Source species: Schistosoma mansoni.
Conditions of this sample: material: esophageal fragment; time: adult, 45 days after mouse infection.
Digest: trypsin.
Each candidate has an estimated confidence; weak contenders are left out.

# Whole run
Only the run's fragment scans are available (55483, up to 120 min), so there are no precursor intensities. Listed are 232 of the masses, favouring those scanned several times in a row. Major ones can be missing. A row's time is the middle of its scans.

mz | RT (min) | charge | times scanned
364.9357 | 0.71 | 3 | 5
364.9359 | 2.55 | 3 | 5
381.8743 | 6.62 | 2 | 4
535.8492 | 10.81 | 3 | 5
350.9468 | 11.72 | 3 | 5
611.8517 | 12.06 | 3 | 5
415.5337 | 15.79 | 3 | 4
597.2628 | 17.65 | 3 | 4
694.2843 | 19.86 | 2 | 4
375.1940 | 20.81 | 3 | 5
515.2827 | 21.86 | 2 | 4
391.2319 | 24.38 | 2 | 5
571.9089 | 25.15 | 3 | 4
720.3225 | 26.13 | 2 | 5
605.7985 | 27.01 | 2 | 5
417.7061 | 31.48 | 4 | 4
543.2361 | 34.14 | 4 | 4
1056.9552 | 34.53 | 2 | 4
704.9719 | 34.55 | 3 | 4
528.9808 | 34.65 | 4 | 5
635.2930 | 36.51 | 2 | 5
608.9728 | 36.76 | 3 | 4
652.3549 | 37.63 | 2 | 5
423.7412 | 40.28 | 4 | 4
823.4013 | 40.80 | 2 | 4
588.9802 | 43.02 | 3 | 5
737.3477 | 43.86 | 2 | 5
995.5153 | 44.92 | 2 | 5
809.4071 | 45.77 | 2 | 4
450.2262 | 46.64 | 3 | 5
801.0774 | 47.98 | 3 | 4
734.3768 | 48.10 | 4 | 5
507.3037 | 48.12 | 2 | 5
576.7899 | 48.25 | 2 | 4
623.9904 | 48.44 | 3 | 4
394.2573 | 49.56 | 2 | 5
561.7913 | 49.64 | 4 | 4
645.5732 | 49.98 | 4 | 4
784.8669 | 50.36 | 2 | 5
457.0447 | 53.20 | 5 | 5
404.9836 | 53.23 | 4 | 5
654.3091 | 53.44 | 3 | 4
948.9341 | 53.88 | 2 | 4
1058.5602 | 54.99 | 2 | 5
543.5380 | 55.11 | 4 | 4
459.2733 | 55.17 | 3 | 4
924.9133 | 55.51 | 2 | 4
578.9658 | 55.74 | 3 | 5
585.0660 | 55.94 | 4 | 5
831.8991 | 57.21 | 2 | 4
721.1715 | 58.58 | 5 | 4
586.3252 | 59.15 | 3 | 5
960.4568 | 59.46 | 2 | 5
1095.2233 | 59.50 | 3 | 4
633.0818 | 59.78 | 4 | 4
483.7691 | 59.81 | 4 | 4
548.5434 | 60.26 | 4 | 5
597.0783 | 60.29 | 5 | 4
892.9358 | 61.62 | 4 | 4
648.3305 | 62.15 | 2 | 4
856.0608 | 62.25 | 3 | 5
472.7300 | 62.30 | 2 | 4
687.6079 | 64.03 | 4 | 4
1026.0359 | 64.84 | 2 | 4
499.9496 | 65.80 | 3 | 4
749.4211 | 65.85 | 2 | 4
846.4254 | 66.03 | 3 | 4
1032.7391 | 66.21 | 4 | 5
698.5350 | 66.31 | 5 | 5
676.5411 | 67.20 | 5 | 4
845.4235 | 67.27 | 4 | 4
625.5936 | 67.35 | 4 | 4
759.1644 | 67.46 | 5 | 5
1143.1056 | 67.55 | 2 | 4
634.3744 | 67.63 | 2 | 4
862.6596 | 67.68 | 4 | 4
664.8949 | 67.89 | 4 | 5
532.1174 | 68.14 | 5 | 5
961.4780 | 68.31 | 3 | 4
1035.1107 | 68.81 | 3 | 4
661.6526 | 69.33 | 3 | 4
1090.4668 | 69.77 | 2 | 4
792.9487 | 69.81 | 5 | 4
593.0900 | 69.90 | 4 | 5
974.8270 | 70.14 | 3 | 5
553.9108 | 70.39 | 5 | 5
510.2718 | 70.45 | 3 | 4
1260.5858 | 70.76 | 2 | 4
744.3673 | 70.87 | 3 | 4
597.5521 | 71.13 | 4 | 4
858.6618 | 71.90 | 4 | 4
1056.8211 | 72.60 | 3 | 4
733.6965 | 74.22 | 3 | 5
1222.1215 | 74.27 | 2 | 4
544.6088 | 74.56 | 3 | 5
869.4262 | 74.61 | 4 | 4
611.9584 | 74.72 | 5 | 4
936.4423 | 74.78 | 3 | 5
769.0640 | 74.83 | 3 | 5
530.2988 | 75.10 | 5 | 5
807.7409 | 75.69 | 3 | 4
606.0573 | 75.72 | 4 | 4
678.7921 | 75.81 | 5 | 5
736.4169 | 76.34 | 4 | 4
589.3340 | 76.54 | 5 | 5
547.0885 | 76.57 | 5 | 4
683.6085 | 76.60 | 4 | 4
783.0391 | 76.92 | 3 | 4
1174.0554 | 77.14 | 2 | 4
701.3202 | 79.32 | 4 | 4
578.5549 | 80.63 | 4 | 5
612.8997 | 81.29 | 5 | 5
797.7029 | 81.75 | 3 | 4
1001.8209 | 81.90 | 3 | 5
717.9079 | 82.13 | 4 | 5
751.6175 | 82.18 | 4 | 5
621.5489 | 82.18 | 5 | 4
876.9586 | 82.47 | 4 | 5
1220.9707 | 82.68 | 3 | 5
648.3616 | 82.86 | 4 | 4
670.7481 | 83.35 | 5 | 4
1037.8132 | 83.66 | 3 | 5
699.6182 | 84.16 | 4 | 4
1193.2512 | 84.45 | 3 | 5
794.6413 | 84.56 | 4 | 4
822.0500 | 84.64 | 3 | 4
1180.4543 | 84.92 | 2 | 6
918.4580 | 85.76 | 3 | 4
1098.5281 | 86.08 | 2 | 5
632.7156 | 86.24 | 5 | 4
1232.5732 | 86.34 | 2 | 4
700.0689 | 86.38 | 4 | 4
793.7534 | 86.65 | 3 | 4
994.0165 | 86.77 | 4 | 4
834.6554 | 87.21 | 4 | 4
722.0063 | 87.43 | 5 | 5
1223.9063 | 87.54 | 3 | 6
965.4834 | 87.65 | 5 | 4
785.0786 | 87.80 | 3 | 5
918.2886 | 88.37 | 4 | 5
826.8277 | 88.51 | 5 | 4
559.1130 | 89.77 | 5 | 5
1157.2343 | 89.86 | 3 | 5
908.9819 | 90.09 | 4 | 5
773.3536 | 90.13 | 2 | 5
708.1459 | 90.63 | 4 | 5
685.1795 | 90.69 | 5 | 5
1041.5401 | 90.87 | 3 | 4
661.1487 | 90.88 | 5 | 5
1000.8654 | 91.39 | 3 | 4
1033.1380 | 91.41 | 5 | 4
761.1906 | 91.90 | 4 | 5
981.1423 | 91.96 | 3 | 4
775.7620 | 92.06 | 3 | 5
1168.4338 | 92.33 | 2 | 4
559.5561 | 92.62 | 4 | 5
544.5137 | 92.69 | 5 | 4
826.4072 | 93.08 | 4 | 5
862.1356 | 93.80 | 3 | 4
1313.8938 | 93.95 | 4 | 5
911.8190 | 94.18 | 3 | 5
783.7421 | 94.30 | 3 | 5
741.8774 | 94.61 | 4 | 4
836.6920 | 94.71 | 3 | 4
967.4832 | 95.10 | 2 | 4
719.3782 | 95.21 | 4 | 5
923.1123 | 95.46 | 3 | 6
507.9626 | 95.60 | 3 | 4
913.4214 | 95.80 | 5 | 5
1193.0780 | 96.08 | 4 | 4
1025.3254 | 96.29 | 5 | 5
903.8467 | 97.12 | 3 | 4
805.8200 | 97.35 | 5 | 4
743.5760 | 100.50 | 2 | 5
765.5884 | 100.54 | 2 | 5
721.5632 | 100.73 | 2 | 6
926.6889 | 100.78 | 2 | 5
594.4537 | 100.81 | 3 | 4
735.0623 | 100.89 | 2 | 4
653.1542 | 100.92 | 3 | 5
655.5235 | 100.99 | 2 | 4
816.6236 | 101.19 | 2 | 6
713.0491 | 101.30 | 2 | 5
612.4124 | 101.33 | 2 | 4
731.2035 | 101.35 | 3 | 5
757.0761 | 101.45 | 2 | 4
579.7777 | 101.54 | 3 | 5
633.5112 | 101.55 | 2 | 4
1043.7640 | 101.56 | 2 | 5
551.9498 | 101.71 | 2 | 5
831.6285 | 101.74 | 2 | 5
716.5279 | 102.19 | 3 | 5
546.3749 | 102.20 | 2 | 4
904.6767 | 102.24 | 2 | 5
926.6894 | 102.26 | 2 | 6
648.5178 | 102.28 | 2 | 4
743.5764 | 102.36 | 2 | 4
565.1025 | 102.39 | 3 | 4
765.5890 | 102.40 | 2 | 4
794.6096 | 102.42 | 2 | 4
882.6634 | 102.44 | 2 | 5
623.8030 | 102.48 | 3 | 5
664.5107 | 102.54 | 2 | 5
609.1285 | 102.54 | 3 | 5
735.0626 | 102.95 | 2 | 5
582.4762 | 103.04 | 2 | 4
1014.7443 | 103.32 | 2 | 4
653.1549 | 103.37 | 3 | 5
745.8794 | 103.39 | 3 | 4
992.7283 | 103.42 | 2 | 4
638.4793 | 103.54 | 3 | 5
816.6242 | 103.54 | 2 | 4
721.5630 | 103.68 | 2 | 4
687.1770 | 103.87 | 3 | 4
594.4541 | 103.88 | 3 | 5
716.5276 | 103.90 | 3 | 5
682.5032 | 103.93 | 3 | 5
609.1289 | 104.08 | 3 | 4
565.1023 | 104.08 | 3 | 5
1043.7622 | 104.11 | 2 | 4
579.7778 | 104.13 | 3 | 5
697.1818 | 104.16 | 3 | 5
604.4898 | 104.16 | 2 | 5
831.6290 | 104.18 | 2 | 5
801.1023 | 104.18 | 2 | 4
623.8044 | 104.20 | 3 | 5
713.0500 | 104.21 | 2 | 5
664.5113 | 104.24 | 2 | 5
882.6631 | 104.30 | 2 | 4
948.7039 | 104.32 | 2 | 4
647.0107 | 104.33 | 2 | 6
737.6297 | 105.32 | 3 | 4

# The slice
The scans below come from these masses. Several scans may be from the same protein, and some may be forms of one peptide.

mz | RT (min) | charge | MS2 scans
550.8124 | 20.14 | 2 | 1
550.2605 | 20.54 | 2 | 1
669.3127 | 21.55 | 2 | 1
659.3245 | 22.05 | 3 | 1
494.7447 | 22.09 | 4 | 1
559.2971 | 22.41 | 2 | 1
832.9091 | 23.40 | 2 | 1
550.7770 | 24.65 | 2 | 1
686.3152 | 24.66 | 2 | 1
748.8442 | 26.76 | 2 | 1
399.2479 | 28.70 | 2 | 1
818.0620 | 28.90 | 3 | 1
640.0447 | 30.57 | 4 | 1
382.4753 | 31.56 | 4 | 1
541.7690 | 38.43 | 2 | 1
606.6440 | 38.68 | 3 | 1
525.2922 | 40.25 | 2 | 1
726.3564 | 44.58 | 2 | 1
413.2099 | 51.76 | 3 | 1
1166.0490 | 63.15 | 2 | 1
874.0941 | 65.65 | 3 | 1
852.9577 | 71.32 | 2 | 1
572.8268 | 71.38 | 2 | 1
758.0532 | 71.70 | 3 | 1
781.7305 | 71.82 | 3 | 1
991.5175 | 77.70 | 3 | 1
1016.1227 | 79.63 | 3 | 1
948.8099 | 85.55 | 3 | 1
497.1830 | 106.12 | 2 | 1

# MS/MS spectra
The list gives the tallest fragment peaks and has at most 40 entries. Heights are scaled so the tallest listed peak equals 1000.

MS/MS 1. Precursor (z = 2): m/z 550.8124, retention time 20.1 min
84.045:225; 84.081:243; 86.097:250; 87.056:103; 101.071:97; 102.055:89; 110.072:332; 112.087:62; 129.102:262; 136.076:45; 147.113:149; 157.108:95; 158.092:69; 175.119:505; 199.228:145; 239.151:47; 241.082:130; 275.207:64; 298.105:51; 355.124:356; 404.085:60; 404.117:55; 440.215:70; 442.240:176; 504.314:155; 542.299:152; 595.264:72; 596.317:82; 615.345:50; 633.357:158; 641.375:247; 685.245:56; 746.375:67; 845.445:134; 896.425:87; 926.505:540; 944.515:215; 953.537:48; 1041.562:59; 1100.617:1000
Candidate peptides:
#1 RVVASQVADR 0.99
Peak annotations: {"immonium Q-NH3": 84.045, "immonium Q": 101.071, "immonium R-NH3": 112.087, "y1-H2O": 157.108, "y1-NH3": 158.092, "y1": 175.119, "b2-NH3": 239.151, "y4-H2O": 442.240, "precursor-NH3 2+": 542.299, "b6": 641.375, "y7": 746.375, "y8": 845.445, "b9": 926.505, "y9": 944.515, "precursor": 1100.617}

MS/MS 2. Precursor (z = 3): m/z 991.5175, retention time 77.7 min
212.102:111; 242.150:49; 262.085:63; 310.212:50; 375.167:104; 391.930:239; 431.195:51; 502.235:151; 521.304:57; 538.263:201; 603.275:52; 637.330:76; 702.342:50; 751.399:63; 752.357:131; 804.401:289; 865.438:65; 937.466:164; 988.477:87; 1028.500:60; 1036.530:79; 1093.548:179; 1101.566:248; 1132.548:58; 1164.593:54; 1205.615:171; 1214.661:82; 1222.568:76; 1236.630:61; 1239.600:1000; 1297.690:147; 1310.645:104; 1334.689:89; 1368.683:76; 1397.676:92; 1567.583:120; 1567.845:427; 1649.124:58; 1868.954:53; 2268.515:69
Candidate peptides:
#1 KNQATNFPSLITIFSAPNYLDVYNNK 0.90
Peak annotations: {"internal PN": 212.102, "internal PNY": 375.167, "y4": 538.263, "internal PNYLD": 603.275, "y5": 637.330, "internal PNYLDV": 702.342, "y6": 752.357, "b7": 804.401, "y7": 865.438, "b9": 988.477, "y8": 1028.500, "y18 2+": 1036.530, "b10": 1101.566, "b11": 1214.661, "y10-NH3": 1222.568, "y10": 1239.600, "b12-H2O": 1297.690, "y11": 1310.645, "y12": 1397.676}

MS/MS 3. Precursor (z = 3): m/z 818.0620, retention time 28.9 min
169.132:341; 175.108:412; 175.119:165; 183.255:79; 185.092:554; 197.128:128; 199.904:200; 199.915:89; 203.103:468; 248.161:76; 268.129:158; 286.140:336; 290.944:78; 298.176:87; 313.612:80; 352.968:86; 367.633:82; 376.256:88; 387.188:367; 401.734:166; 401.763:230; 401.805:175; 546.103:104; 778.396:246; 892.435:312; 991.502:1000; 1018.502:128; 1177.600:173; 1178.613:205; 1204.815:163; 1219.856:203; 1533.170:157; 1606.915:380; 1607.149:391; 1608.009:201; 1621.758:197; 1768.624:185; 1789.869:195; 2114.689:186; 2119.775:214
Candidate peptides:
#1 TTTTPVTEGSGDQSVVNGETDKTK 0.90
Peak annotations: {"internal PV-CO": 169.132, "a2": 175.108, "b2-H2O": 185.092, "internal PV": 197.128, "b2": 203.103, "y2": 248.161, "b3-H2O": 286.140, "internal TPV": 298.176, "y3": 376.256, "b4-H2O": 387.188, "y7": 778.396, "y8": 892.435, "y9": 991.502, "y11": 1177.600, "y11 isotope": 1178.613, "y16": 1621.758}

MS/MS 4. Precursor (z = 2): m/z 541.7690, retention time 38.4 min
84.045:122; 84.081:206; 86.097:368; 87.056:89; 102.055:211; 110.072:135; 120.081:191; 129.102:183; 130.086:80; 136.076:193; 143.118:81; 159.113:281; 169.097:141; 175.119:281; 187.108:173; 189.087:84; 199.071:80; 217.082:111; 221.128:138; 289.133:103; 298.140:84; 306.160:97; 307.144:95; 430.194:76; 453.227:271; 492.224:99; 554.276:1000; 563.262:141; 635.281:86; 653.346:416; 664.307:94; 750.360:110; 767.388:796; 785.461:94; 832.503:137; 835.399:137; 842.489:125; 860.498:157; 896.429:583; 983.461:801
Candidate peptides:
#1 VSENVTFMR 0.99
Peak annotations: {"immonium E-H2O": 84.045, "immonium N": 87.056, "immonium E": 102.055, "immonium F": 120.081, "a2": 159.113, "b2-H2O": 169.097, "y1": 175.119, "b2": 187.108, "internal SE-CO": 189.087, "internal SE-H2O": 199.071, "internal SE": 217.082, "y2-NH3": 289.133, "b3-H2O": 298.140, "y2": 306.160, "b4": 430.194, "y3": 453.227, "y4": 554.276, "y5": 653.346, "y6-NH3": 750.360, "y6": 767.388, "y7": 896.429, "y8": 983.461}

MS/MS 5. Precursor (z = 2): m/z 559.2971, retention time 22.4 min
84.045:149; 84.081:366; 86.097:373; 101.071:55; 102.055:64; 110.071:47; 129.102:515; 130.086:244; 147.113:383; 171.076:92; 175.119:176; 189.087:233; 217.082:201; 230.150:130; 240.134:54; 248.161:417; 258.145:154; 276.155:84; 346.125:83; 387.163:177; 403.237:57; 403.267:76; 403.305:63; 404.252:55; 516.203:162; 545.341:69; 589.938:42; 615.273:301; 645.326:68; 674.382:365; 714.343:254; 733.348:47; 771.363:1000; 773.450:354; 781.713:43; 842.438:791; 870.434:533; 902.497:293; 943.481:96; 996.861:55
Candidate peptides:
#1 RDDEVVGVTK 0.99
Peak annotations: {"immonium E-H2O": 84.045, "immonium K-NH3": 84.081, "immonium E": 102.055, "y1-H2O": 129.102, "y1-NH3": 130.086, "y1": 147.113, "y2-H2O": 230.150, "internal GVT-H2O": 240.134, "y2": 248.161, "internal GVT": 258.145, "b3": 387.163, "y4": 404.252, "b4": 516.203, "b5": 615.273, "b6": 714.343, "b7": 771.363, "a8": 842.438, "b8": 870.434, "y9-H2O": 943.481}
Likely also present: SEEVEELKR (2+, m/z 559.79): y1 175.119, b2 217.082, b3 346.125, y4 545.341, y5 674.382, y6 773.450, y7 902.497

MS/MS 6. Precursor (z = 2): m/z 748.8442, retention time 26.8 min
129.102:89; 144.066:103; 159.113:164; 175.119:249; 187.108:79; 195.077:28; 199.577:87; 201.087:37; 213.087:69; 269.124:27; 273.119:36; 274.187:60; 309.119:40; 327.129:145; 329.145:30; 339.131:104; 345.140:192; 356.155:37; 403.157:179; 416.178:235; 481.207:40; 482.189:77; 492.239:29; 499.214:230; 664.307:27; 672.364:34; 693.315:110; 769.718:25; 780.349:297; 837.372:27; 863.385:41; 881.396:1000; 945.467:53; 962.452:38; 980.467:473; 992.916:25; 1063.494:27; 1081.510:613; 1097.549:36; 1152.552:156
Candidate peptides:
#1 (+42.01)-TSNATVTSNSTTDR 0.99
Peak annotations: {"b1": 144.066, "y1": 175.119, "b2-H2O": 213.087, "y2-NH3": 273.119, "b3-H2O": 327.129, "b3": 345.140, "b4": 416.178, "y4": 492.239, "b5-H2O": 499.214, "y6": 693.315, "y7": 780.349, "y8-H2O": 863.385, "y8": 881.396, "y9-H2O": 962.452, "y9": 980.467, "y10-H2O": 1063.494, "y10": 1081.510, "y11": 1152.552}

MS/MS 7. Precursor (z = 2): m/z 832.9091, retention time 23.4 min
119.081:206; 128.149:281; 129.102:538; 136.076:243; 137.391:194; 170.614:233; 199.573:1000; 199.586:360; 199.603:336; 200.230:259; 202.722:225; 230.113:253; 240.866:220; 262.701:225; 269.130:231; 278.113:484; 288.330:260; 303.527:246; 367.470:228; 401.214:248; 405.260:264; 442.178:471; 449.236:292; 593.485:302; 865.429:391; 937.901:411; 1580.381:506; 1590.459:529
Candidate peptides:
#1 TQQQLNSSTVETNSK 0.60
Peak annotations: {"y1-H2O": 129.102, "b2": 230.113, "y4": 449.236, "y8": 865.429}

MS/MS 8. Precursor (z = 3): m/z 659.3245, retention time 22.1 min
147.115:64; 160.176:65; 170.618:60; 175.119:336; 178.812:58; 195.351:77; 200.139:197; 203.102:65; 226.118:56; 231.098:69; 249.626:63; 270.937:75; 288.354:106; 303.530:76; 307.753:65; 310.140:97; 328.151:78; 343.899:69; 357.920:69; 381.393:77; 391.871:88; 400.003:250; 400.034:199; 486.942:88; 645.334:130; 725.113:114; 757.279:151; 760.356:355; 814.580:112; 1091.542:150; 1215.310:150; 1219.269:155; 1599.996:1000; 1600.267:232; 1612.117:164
Candidate peptides:
#1 AKTEPTEETTKDLQNDR 0.90
Peak annotations: {"y1": 175.119, "b2": 200.139, "y5": 645.334, "y6": 760.356}

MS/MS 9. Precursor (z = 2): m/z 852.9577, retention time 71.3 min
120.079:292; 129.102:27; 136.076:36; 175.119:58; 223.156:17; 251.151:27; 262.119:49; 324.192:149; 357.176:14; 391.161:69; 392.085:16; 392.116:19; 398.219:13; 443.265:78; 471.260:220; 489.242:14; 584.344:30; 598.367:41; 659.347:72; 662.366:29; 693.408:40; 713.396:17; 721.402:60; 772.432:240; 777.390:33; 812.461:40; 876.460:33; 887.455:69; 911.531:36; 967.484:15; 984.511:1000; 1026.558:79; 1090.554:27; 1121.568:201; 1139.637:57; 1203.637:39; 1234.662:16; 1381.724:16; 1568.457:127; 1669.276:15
Candidate peptides:
#1 (-17.03)-QIVFLHPDLGIGGAER 0.99
Peak annotations: {"immonium F": 120.079, "y1": 175.119, "internal LH-CO": 223.156, "internal LH": 251.151, "b3": 324.192, "internal FLH": 398.219, "a4": 443.265, "b4": 471.260, "y5": 489.242, "b5": 584.344, "y7": 659.347, "a6": 693.408, "b6": 721.402, "y8": 772.432, "y9": 887.455, "y10-NH3": 967.484, "y10": 984.511, "y11": 1121.568, "y12": 1234.662, "y13": 1381.724}
Likely also present: FNEILDVVDGIM(+15.99)VAR (2+, m/z 853.95): b2 262.119, b3 391.161, y6 662.366, y7 777.390, y8 876.460, y10 1090.554, y11 1203.637

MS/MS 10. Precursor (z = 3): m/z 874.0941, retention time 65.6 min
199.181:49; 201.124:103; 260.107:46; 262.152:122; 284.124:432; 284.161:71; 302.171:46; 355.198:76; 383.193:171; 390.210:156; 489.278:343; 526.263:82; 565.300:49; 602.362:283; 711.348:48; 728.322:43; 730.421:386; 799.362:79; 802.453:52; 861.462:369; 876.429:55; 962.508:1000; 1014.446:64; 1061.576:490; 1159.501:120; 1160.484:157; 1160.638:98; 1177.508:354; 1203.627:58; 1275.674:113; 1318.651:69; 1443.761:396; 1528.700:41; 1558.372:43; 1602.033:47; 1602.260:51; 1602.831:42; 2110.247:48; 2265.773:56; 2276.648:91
Candidate peptides:
#1 SDPSGGNLANTYPADVVTMQIVQSR 0.99
Peak annotations: {"internal VT": 201.124, "internal MQ": 260.107, "y2": 262.152, "internal PAD": 284.124, "internal PADV": 383.193, "y3": 390.210, "y4": 489.278, "internal PSGGNL": 526.263, "y5": 602.362, "b8": 728.322, "y6": 730.421, "b9": 799.362, "y7": 861.462, "y8": 962.508, "b11": 1014.446, "y9": 1061.576, "b12-H2O": 1159.501, "b12-NH3": 1160.484, "y10": 1160.638, "b12": 1177.508, "y11": 1275.674, "y13": 1443.761}

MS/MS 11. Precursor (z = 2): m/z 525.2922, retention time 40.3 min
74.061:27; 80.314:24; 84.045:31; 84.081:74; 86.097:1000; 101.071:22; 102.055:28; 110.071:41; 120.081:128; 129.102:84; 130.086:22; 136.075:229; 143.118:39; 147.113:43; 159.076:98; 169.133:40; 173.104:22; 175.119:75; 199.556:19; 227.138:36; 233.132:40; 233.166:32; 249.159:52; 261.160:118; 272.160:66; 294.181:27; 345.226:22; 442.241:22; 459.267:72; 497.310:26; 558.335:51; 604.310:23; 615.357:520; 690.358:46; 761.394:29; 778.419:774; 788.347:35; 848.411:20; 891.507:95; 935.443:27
Candidate peptides:
#1 SAIYGVNGLR 0.99
Peak annotations: {"immonium L/I": 86.097, "immonium Y": 136.075, "b2": 159.076, "y1": 175.119, "b3": 272.160, "y3": 345.226, "y4-NH3": 442.241, "y4": 459.267, "y5": 558.335, "y6": 615.357, "y7-NH3": 761.394, "y7": 778.419, "y8": 891.507}

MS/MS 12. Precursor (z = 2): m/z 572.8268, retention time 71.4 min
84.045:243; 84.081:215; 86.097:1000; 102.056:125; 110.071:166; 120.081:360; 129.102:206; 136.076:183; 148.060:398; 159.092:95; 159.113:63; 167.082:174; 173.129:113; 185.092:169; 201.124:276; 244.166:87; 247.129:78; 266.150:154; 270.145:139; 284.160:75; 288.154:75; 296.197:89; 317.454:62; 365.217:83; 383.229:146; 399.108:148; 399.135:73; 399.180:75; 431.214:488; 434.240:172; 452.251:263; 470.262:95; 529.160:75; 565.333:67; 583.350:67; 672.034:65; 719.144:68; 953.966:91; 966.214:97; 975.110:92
Candidate peptides:
#1 LSSLLSIPSVE 0.99
Peak annotations: {"immonium E-H2O": 84.045, "immonium L/I": 86.097, "immonium E": 102.056, "y1": 148.060, "internal PS-H2O": 167.082, "a2": 173.129, "internal PS": 185.092, "b2": 201.124, "y2": 247.129, "internal PSV-H2O": 266.150, "b3-H2O": 270.145, "internal PSV": 284.160, "b3": 288.154, "b4-H2O": 383.229, "y4": 431.214, "b6-H2O": 583.350}

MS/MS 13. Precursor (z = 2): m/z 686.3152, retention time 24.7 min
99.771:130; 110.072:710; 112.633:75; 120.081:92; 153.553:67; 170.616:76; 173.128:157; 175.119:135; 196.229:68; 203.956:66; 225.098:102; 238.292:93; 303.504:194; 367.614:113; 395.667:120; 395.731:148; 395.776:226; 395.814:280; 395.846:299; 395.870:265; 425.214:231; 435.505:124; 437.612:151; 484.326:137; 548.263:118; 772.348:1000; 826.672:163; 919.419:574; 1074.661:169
Candidate peptides:
#1 SLDHFSHNC(+57.02)VR 0.90
Peak annotations: {"immonium H": 110.072, "immonium F": 120.081, "a2": 173.128, "y1": 175.119, "internal SH": 225.098, "y4": 548.263, "y6": 772.348, "y7": 919.419}

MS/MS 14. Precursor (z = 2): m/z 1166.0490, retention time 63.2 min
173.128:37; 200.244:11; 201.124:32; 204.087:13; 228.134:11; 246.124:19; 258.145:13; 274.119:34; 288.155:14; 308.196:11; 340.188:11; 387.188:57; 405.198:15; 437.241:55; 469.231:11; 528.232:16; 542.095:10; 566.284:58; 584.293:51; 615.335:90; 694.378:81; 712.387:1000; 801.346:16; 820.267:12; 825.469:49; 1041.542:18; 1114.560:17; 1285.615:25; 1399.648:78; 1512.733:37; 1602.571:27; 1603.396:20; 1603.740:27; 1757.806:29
Candidate peptides:
#1 TVSWTDELNEDSELPPIEEK 0.99
Peak annotations: {"a2": 173.128, "b2": 201.124, "internal LN": 228.134, "internal SW-CO": 246.124, "y2-H2O": 258.145, "internal SW": 274.119, "b3": 288.155, "internal LPP": 308.196, "internal ELP": 340.188, "y3-H2O": 387.188, "y3": 405.198, "internal ELPP": 437.241, "internal PIEE": 469.231, "internal PPIEE": 566.284, "y5": 615.335, "y6-H2O": 694.378, "y6": 712.387, "b7-H2O": 801.346, "y7": 825.469, "y9": 1041.542, "y11": 1285.615, "y12": 1399.648, "y13": 1512.733}

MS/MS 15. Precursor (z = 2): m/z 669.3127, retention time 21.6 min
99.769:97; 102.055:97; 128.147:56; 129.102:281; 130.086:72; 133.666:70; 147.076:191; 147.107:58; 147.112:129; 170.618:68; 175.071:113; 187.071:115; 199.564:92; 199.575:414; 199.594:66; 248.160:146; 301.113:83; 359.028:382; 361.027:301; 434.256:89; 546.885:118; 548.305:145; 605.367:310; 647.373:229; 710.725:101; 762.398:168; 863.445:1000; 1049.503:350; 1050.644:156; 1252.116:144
Candidate peptides:
#1 SSNGETDVNSVTK 0.99
Peak annotations: {"immonium E": 102.055, "y1-H2O": 129.102, "y1-NH3": 130.086, "a2": 147.076, "y1": 147.112, "b2": 175.071, "internal GE": 187.071, "y2": 248.160, "internal NGE": 301.113, "y4": 434.256, "y5": 548.305, "y6": 647.373, "y7": 762.398, "y8": 863.445, "y10": 1049.503}

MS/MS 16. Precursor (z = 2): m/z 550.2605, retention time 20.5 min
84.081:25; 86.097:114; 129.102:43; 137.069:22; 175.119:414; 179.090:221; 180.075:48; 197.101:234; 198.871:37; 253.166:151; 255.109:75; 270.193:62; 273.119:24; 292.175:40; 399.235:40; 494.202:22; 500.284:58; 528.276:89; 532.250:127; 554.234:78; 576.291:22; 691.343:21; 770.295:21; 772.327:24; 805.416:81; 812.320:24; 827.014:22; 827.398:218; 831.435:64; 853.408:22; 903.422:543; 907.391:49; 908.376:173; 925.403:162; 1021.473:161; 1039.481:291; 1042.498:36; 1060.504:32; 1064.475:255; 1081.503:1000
Candidate peptides: no reliable match

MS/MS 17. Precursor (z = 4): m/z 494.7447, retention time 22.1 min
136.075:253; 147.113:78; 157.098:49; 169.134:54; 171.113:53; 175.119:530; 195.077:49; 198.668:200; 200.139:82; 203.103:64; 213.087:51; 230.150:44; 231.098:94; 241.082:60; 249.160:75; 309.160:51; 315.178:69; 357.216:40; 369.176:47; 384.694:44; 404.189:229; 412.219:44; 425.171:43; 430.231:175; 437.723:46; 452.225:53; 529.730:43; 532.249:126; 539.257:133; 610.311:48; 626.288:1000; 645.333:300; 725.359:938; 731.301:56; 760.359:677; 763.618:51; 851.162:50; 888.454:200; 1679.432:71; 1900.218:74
The same neutral mass as scan 8, in a different charge state and at about the same time. Recurring here: scan 8's b2, y1, y5 and y6.
Candidate peptides:
#1 AKTEPTEETTKDLQNDR 0.99
Peak annotations: {"y1": 175.119, "b2": 200.139, "internal TT": 203.103, "internal TE-H2O": 213.087, "internal KT": 230.150, "internal TE": 231.098, "internal KDL": 357.216, "y3": 404.189, "b4-H2O": 412.219, "b4": 430.231, "y4": 532.249, "y5": 645.333, "y6": 760.359, "y7": 888.454}
Likely also present: KGDKNTIVSSYNR (3+, m/z 494.60): y3 452.225, y4 539.257, y5 626.288, y6 725.359

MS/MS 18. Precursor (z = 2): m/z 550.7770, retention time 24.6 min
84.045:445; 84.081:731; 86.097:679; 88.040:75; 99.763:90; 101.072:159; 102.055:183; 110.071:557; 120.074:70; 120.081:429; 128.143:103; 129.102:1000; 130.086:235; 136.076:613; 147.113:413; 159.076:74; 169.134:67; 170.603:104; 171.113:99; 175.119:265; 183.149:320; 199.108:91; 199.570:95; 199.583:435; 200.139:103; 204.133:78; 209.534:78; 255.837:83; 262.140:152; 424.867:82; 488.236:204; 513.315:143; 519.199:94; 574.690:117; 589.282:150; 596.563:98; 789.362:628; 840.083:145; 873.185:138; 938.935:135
Candidate peptides:
#1 TPIAETPEDK 0.99
Peak annotations: {"immonium E-H2O": 84.045, "immonium K-NH3": 84.081, "immonium L/I": 86.097, "immonium D": 88.040, "immonium E": 102.055, "y1-H2O": 129.102, "y1-NH3": 130.086, "y1": 147.113, "a2": 171.113, "b2": 199.108, "y2": 262.140, "y4": 488.236, "y5": 589.282, "y7": 789.362}

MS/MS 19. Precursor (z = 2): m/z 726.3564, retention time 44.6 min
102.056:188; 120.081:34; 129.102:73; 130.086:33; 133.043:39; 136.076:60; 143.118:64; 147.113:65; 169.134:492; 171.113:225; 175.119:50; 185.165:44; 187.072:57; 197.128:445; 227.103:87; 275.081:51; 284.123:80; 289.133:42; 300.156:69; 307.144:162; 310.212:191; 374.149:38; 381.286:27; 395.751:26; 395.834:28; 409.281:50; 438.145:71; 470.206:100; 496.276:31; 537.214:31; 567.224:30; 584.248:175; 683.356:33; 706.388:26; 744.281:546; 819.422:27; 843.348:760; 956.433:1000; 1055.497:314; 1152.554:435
Candidate peptides:
#1 LGEPVIVC(+57.02)NYC(+57.02)K 0.99
Peak annotations: {"immonium E": 102.056, "y1-H2O": 129.102, "y1-NH3": 130.086, "immonium C(cam)": 133.043, "immonium Y": 136.076, "a2": 143.118, "y1": 147.113, "internal PV-CO": 169.134, "b2": 171.113, "internal GE": 187.072, "internal PV": 197.128, "internal EP": 227.103, "internal C(+57.02)N": 275.081, "internal GEP": 284.123, "y2-H2O": 289.133, "b3": 300.156, "y2": 307.144, "internal PVI": 310.212, "internal VC(+57.02)N": 374.149, "internal PVIV": 409.281, "internal C(+57.02)NY": 438.145, "y3": 470.206, "b5": 496.276, "internal VC(+57.02)NY": 537.214, "y4-NH3": 567.224, "y4": 584.248, "internal PVIVC(+57.02)N": 683.356, "y5": 744.281, "y6": 843.348, "y7": 956.433, "y8": 1055.497, "y9": 1152.554}

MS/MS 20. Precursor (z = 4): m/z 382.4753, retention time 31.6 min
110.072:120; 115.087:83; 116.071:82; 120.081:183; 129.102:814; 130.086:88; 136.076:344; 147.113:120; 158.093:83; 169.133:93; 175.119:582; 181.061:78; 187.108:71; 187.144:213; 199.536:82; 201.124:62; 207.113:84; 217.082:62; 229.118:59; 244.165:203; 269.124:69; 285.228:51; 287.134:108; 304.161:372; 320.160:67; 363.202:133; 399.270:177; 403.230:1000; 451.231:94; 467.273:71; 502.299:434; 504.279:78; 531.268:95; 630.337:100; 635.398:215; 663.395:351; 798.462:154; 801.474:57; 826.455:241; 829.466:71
Candidate peptides:
#1 AKYPNRVPVVVER 0.99
Peak annotations: {"immonium Y": 136.076, "y1-NH3": 158.093, "y1": 175.119, "internal VE-CO": 201.124, "internal VE": 229.118, "y2-NH3": 287.134, "y2": 304.161, "b3": 363.202, "y3": 403.230, "internal PNRV": 467.273, "y4": 502.299, "internal YPNR": 531.268, "internal PNRVPV": 663.395, "a7": 801.474, "b7": 829.466}

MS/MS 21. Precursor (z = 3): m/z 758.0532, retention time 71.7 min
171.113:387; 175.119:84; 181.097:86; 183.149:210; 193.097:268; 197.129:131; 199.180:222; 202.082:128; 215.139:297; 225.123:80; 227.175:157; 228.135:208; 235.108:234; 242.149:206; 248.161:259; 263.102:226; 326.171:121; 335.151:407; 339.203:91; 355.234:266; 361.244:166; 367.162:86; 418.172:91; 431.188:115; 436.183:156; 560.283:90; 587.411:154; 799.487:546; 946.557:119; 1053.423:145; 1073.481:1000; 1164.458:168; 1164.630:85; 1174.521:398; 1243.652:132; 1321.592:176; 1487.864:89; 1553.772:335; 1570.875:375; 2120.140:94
Candidate peptides:
#1 AVGYNTIFYC(+57.02)HFPDLLLTK 0.99
Peak annotations: {"b2": 171.113, "b3": 228.135, "y2": 248.161, "internal PDL": 326.171, "y3": 361.244, "internal GYNT": 436.183, "y5": 587.411, "y7": 799.487, "y8": 946.557, "y10": 1243.652, "y12": 1553.772}

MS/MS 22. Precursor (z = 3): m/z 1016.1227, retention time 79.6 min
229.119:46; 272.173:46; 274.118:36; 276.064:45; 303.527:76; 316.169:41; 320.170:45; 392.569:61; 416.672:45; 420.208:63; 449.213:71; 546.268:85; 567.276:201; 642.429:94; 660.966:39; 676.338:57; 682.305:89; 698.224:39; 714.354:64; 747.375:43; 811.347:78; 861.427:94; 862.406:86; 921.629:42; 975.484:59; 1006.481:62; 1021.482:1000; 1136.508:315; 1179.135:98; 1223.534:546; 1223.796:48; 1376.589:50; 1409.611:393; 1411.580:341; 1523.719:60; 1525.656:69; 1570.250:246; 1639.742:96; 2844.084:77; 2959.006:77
Candidate peptides:
#1 YREPPAFGSMC(+57.02)DLLWSDPLEDFGSEK 0.99
Peak annotations: {"internal DL": 229.119, "internal WS": 274.118, "internal C(+57.02)D": 276.064, "b2": 320.170, "y4": 420.208, "b3": 449.213, "b4": 546.268, "y5": 567.276, "y6": 682.305, "b6": 714.354, "y7": 811.347, "b7": 861.427, "y9": 1021.482, "b10": 1136.508, "y11": 1223.534, "y12": 1409.611, "b12": 1411.580}

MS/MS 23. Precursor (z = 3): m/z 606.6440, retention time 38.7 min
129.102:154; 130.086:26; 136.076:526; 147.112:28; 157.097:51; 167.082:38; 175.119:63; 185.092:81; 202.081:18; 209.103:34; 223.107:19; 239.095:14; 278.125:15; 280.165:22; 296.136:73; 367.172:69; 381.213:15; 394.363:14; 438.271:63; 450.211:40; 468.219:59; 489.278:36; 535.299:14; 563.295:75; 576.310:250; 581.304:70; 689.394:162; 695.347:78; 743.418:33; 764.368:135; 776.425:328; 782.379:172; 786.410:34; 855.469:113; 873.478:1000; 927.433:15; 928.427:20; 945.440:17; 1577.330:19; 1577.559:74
Candidate peptides:
#1 SAHATLNSYPSISSNIR 0.99
Peak annotations: {"immonium Y": 136.076, "internal PS-CO": 157.097, "internal PS-H2O": 167.082, "y1": 175.119, "internal PS": 185.092, "internal NS": 202.081, "internal AH": 209.103, "b3-H2O": 278.125, "b3": 296.136, "b4": 367.172, "b5-H2O": 450.211, "b5": 468.219, "y4": 489.278, "b6-H2O": 563.295, "y5": 576.310, "b6": 581.304, "y6": 689.394, "b7": 695.347, "b8-H2O": 764.368, "y7": 776.425, "b8": 782.379, "y8-H2O": 855.469, "y8": 873.478, "b9-H2O": 927.433, "b9": 945.440}

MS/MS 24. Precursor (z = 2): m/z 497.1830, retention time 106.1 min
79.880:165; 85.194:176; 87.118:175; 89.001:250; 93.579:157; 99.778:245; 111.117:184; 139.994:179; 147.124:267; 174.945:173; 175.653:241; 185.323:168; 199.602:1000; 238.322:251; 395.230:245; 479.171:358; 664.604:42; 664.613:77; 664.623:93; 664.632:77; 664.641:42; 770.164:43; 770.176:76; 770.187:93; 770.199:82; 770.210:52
Candidate peptides: no peptide assigned

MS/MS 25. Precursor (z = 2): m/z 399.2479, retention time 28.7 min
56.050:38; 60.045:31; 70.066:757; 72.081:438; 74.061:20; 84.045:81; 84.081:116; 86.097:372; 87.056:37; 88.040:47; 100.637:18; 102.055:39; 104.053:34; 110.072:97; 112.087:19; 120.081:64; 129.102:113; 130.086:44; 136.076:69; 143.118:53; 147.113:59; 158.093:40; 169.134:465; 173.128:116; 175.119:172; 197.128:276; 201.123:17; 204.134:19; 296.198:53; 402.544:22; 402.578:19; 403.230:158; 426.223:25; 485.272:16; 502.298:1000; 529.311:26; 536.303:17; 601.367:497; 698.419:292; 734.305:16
Relative to scan 20, this peptide measures about 729.39 Da lighter. Shared peaks include scan 20's y1, y3 and y4.
Candidate peptides:
#1 VPVVVER 0.99
Peak annotations: {"immonium P": 70.066, "immonium V": 72.081, "immonium E-H2O": 84.045, "immonium E": 102.055, "immonium R-NH3": 112.087, "y1-NH3": 158.093, "a2": 169.134, "y1": 175.119, "b2": 197.128, "b3": 296.198, "y3": 403.230, "y4-NH3": 485.272, "y4": 502.298, "y5": 601.367, "y6": 698.419}

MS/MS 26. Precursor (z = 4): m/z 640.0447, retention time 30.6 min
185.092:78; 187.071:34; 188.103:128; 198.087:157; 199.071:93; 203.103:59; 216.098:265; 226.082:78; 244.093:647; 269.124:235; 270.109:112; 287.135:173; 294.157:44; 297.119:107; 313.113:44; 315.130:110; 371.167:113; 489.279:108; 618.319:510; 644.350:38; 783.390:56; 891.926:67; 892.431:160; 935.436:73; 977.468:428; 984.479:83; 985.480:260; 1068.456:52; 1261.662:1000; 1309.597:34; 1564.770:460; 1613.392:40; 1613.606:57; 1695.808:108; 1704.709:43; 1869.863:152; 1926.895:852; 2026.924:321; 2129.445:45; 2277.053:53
Candidate peptides:
#1 GDAANTTGSSMSTDKRPFDENTVR 0.90
Peak annotations: {"internal TT-H2O": 185.092, "internal DA": 187.071, "internal TT": 203.103, "a3": 216.098, "b3-H2O": 226.082, "b3": 244.093, "a4": 287.135, "b4-H2O": 297.119, "b4": 315.130, "y4": 489.279, "y5": 618.319, "y15 2+": 891.926, "y16 2+": 935.436, "y8": 977.468, "y10": 1261.662, "y13": 1564.770, "y14": 1695.808, "y16": 1869.863, "y17": 1926.895}

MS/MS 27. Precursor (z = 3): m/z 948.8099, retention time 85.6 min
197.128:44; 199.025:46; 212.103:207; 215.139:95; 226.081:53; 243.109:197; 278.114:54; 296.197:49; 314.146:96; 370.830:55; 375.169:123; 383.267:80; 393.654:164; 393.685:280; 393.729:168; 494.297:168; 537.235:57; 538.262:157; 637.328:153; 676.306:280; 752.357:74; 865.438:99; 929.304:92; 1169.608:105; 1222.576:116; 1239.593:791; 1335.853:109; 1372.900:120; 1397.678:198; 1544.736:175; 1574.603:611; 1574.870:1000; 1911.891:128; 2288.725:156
Relative to scan 2, the neutral mass is about 128.12 Da lighter. The peaks in common include that scan's y4, y5, y6, y7, y10 and y12.
Candidate peptides:
#1 NQATNFPSLITIFSAPNYLDVYNNK 0.90
Peak annotations: {"b2-NH3": 226.081, "b2": 243.109, "b3": 314.146, "internal PNY": 375.169, "y4": 538.262, "y5": 637.328, "b6": 676.306, "y6": 752.357, "y7": 865.438, "y10-NH3": 1222.576, "y10": 1239.593, "y12": 1397.678, "y13": 1544.736}

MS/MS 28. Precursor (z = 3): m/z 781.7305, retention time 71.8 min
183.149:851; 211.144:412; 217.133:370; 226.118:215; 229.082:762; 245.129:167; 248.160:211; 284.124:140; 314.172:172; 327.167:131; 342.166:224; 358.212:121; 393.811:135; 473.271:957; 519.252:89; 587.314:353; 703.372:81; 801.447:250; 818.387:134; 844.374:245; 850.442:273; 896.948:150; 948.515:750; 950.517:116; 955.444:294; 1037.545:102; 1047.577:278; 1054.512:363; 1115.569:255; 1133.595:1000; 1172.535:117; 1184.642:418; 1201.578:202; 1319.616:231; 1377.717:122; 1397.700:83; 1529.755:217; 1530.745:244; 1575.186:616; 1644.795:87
Candidate peptides:
#1 (+42.01)-GELPIFTC(+57.02)QAHVFTINPQTK 0.99
Peak annotations: {"b2": 229.082, "y2": 248.160, "a3": 314.172, "internal PQT": 327.167, "b3": 342.166, "y3-H2O": 358.212, "y4": 473.271, "y5": 587.314, "y7": 801.447, "y8": 948.515, "y9": 1047.577, "y10": 1184.642}

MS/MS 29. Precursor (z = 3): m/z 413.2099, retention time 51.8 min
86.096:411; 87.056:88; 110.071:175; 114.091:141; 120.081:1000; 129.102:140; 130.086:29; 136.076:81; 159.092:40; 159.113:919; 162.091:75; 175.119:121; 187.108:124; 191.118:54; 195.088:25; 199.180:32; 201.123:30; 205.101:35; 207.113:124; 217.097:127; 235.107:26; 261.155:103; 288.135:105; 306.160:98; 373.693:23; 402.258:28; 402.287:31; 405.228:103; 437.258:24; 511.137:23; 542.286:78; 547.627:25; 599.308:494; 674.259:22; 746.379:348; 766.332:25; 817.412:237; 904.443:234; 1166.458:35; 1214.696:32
Candidate peptides:
#1 SVFSAFGHVMR 0.99
Peak annotations: {"immonium H": 110.071, "immonium F": 120.081, "a2": 159.113, "y1": 175.119, "b2": 187.108, "internal GH": 195.088, "internal FS-CO": 207.113, "internal FS-H2O": 217.097, "internal FS": 235.107, "y2": 306.160, "y6 2+": 373.693, "y3": 405.228, "y4": 542.286, "y5": 599.308, "y6": 746.379, "y7": 817.412, "y8": 904.443}

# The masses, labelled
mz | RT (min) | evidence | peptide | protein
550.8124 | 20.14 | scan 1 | RVVASQVADR | Eukaryotic translation initiation factor 3 subunit G (A0A5K4F5N0)
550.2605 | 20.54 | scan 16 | unknown | -
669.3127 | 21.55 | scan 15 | SSNGETDVNSVTK | Serine/threonine-protein phosphatase (A0A3Q0KL25)
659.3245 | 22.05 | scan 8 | AKTEPTEETTKDLQNDR | Eukaryotic translation initiation factor 3 subunit G (A0A5K4F5N0)
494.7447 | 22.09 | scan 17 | AKTEPTEETTKDLQNDR | Eukaryotic translation initiation factor 3 subunit G (A0A5K4F5N0)
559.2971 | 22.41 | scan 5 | RDDEVVGVTK | Paraplegin (M41 family) (A0A3Q0KCW9)
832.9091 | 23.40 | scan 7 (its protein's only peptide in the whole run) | TQQQLNSSTVETNSK (uncertain) | Metastasis-associated protein MTA3 (A0A5K4F8F6), if the peptide is right (rests on one peptide)
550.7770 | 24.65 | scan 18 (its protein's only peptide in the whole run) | TPIAETPEDK | Putative microrchidia 2a (A0A3Q0KG72) (rests on one peptide)
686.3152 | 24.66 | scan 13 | SLDHFSHNC(+57.02)VR | Serine/threonine-protein phosphatase (A0A3Q0KL25)
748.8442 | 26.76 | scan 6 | (+42.01)-TSNATVTSNSTTDR | Serine/threonine-protein phosphatase (A0A3Q0KL25)
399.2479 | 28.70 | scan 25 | VPVVVER | Putative gaba(A) receptor-associated protein (G4VLS0)
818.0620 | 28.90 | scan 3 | TTTTPVTEGSGDQSVVNGETDKTK | Putative importin beta-1 (G4VHN1)
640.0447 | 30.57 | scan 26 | GDAANTTGSSMSTDKRPFDENTVR | Eukaryotic translation initiation factor 3 subunit G (A0A5K4F5N0)
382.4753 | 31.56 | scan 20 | AKYPNRVPVVVER | Putative gaba(A) receptor-associated protein (G4VLS0)
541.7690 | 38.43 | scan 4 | VSENVTFMR | Alpha-1,3/1,6-mannosyltransferase ALG2 (G4VG79)
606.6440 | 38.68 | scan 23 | SAHATLNSYPSISSNIR | Serine/threonine-protein phosphatase (A0A3Q0KL25)
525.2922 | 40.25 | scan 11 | SAIYGVNGLR | Eukaryotic translation initiation factor 3 subunit G (A0A5K4F5N0)
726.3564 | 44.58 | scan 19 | LGEPVIVC(+57.02)NYC(+57.02)K | Eukaryotic translation initiation factor 3 subunit G (A0A5K4F5N0)
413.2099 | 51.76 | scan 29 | SVFSAFGHVMR | Eukaryotic translation initiation factor 3 subunit G (A0A5K4F5N0)
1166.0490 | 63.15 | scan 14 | TVSWTDELNEDSELPPIEEK | Eukaryotic translation initiation factor 3 subunit G (A0A5K4F5N0)
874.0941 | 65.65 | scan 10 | SDPSGGNLANTYPADVVTMQIVQSR | Eukaryotic translation initiation factor 3 subunit G (A0A5K4F5N0)
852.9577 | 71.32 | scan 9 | (-17.03)-QIVFLHPDLGIGGAER | Alpha-1,3/1,6-mannosyltransferase ALG2 (G4VG79)
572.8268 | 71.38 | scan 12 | LSSLLSIPSVE | Putative homer (A0A3Q0KDV8)
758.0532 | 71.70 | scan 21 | AVGYNTIFYC(+57.02)HFPDLLLTK | Alpha-1,3/1,6-mannosyltransferase ALG2 (G4VG79)
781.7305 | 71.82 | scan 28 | (+42.01)-GELPIFTC(+57.02)QAHVFTINPQTK | Putative homer (A0A3Q0KDV8)
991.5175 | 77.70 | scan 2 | KNQATNFPSLITIFSAPNYLDVYNNK | Serine/threonine-protein phosphatase (A0A3Q0KL25)
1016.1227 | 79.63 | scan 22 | YREPPAFGSMC(+57.02)DLLWSDPLEDFGSEK | Serine/threonine-protein phosphatase (A0A3Q0KL25)
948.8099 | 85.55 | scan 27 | NQATNFPSLITIFSAPNYLDVYNNK | Serine/threonine-protein phosphatase (A0A3Q0KL25)
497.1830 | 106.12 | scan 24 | unknown | -

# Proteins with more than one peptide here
- Scans 1, 8, 10, 11, 14, 17, 19, 26 and 29: 8 peptides of Eukaryotic translation initiation factor 3 subunit G (A0A5K4F5N0). These scans cover residues 2-21, 54-63, 74-98, 116-127, 153-169, 180-203, 218-228 and 256-265 of its 281 residues.
- Scans 2, 6, 13, 15, 22, 23 and 27: 7 peptides of Serine/threonine-protein phosphatase (A0A3Q0KL25). These scans cover residues 2-15, 217-253, 292-317 and 553-582 of its 599 residues.
- Scans 4, 9 and 21: 3 peptides of Alpha-1,3/1,6-mannosyltransferase ALG2 (G4VG79). These scans cover residues 4-19, 113-131 and 301-309 of its 433 residues.
- Scans 12 and 28: 2 peptides of Putative homer (A0A3Q0KDV8). These scans cover residues 2-21 and 375-385 of its 385 residues.
- Scans 20 and 25: 2 peptides of Putative gaba(A) receptor-associated protein (G4VLS0). These scans cover residues 23-35 of its 119 residues.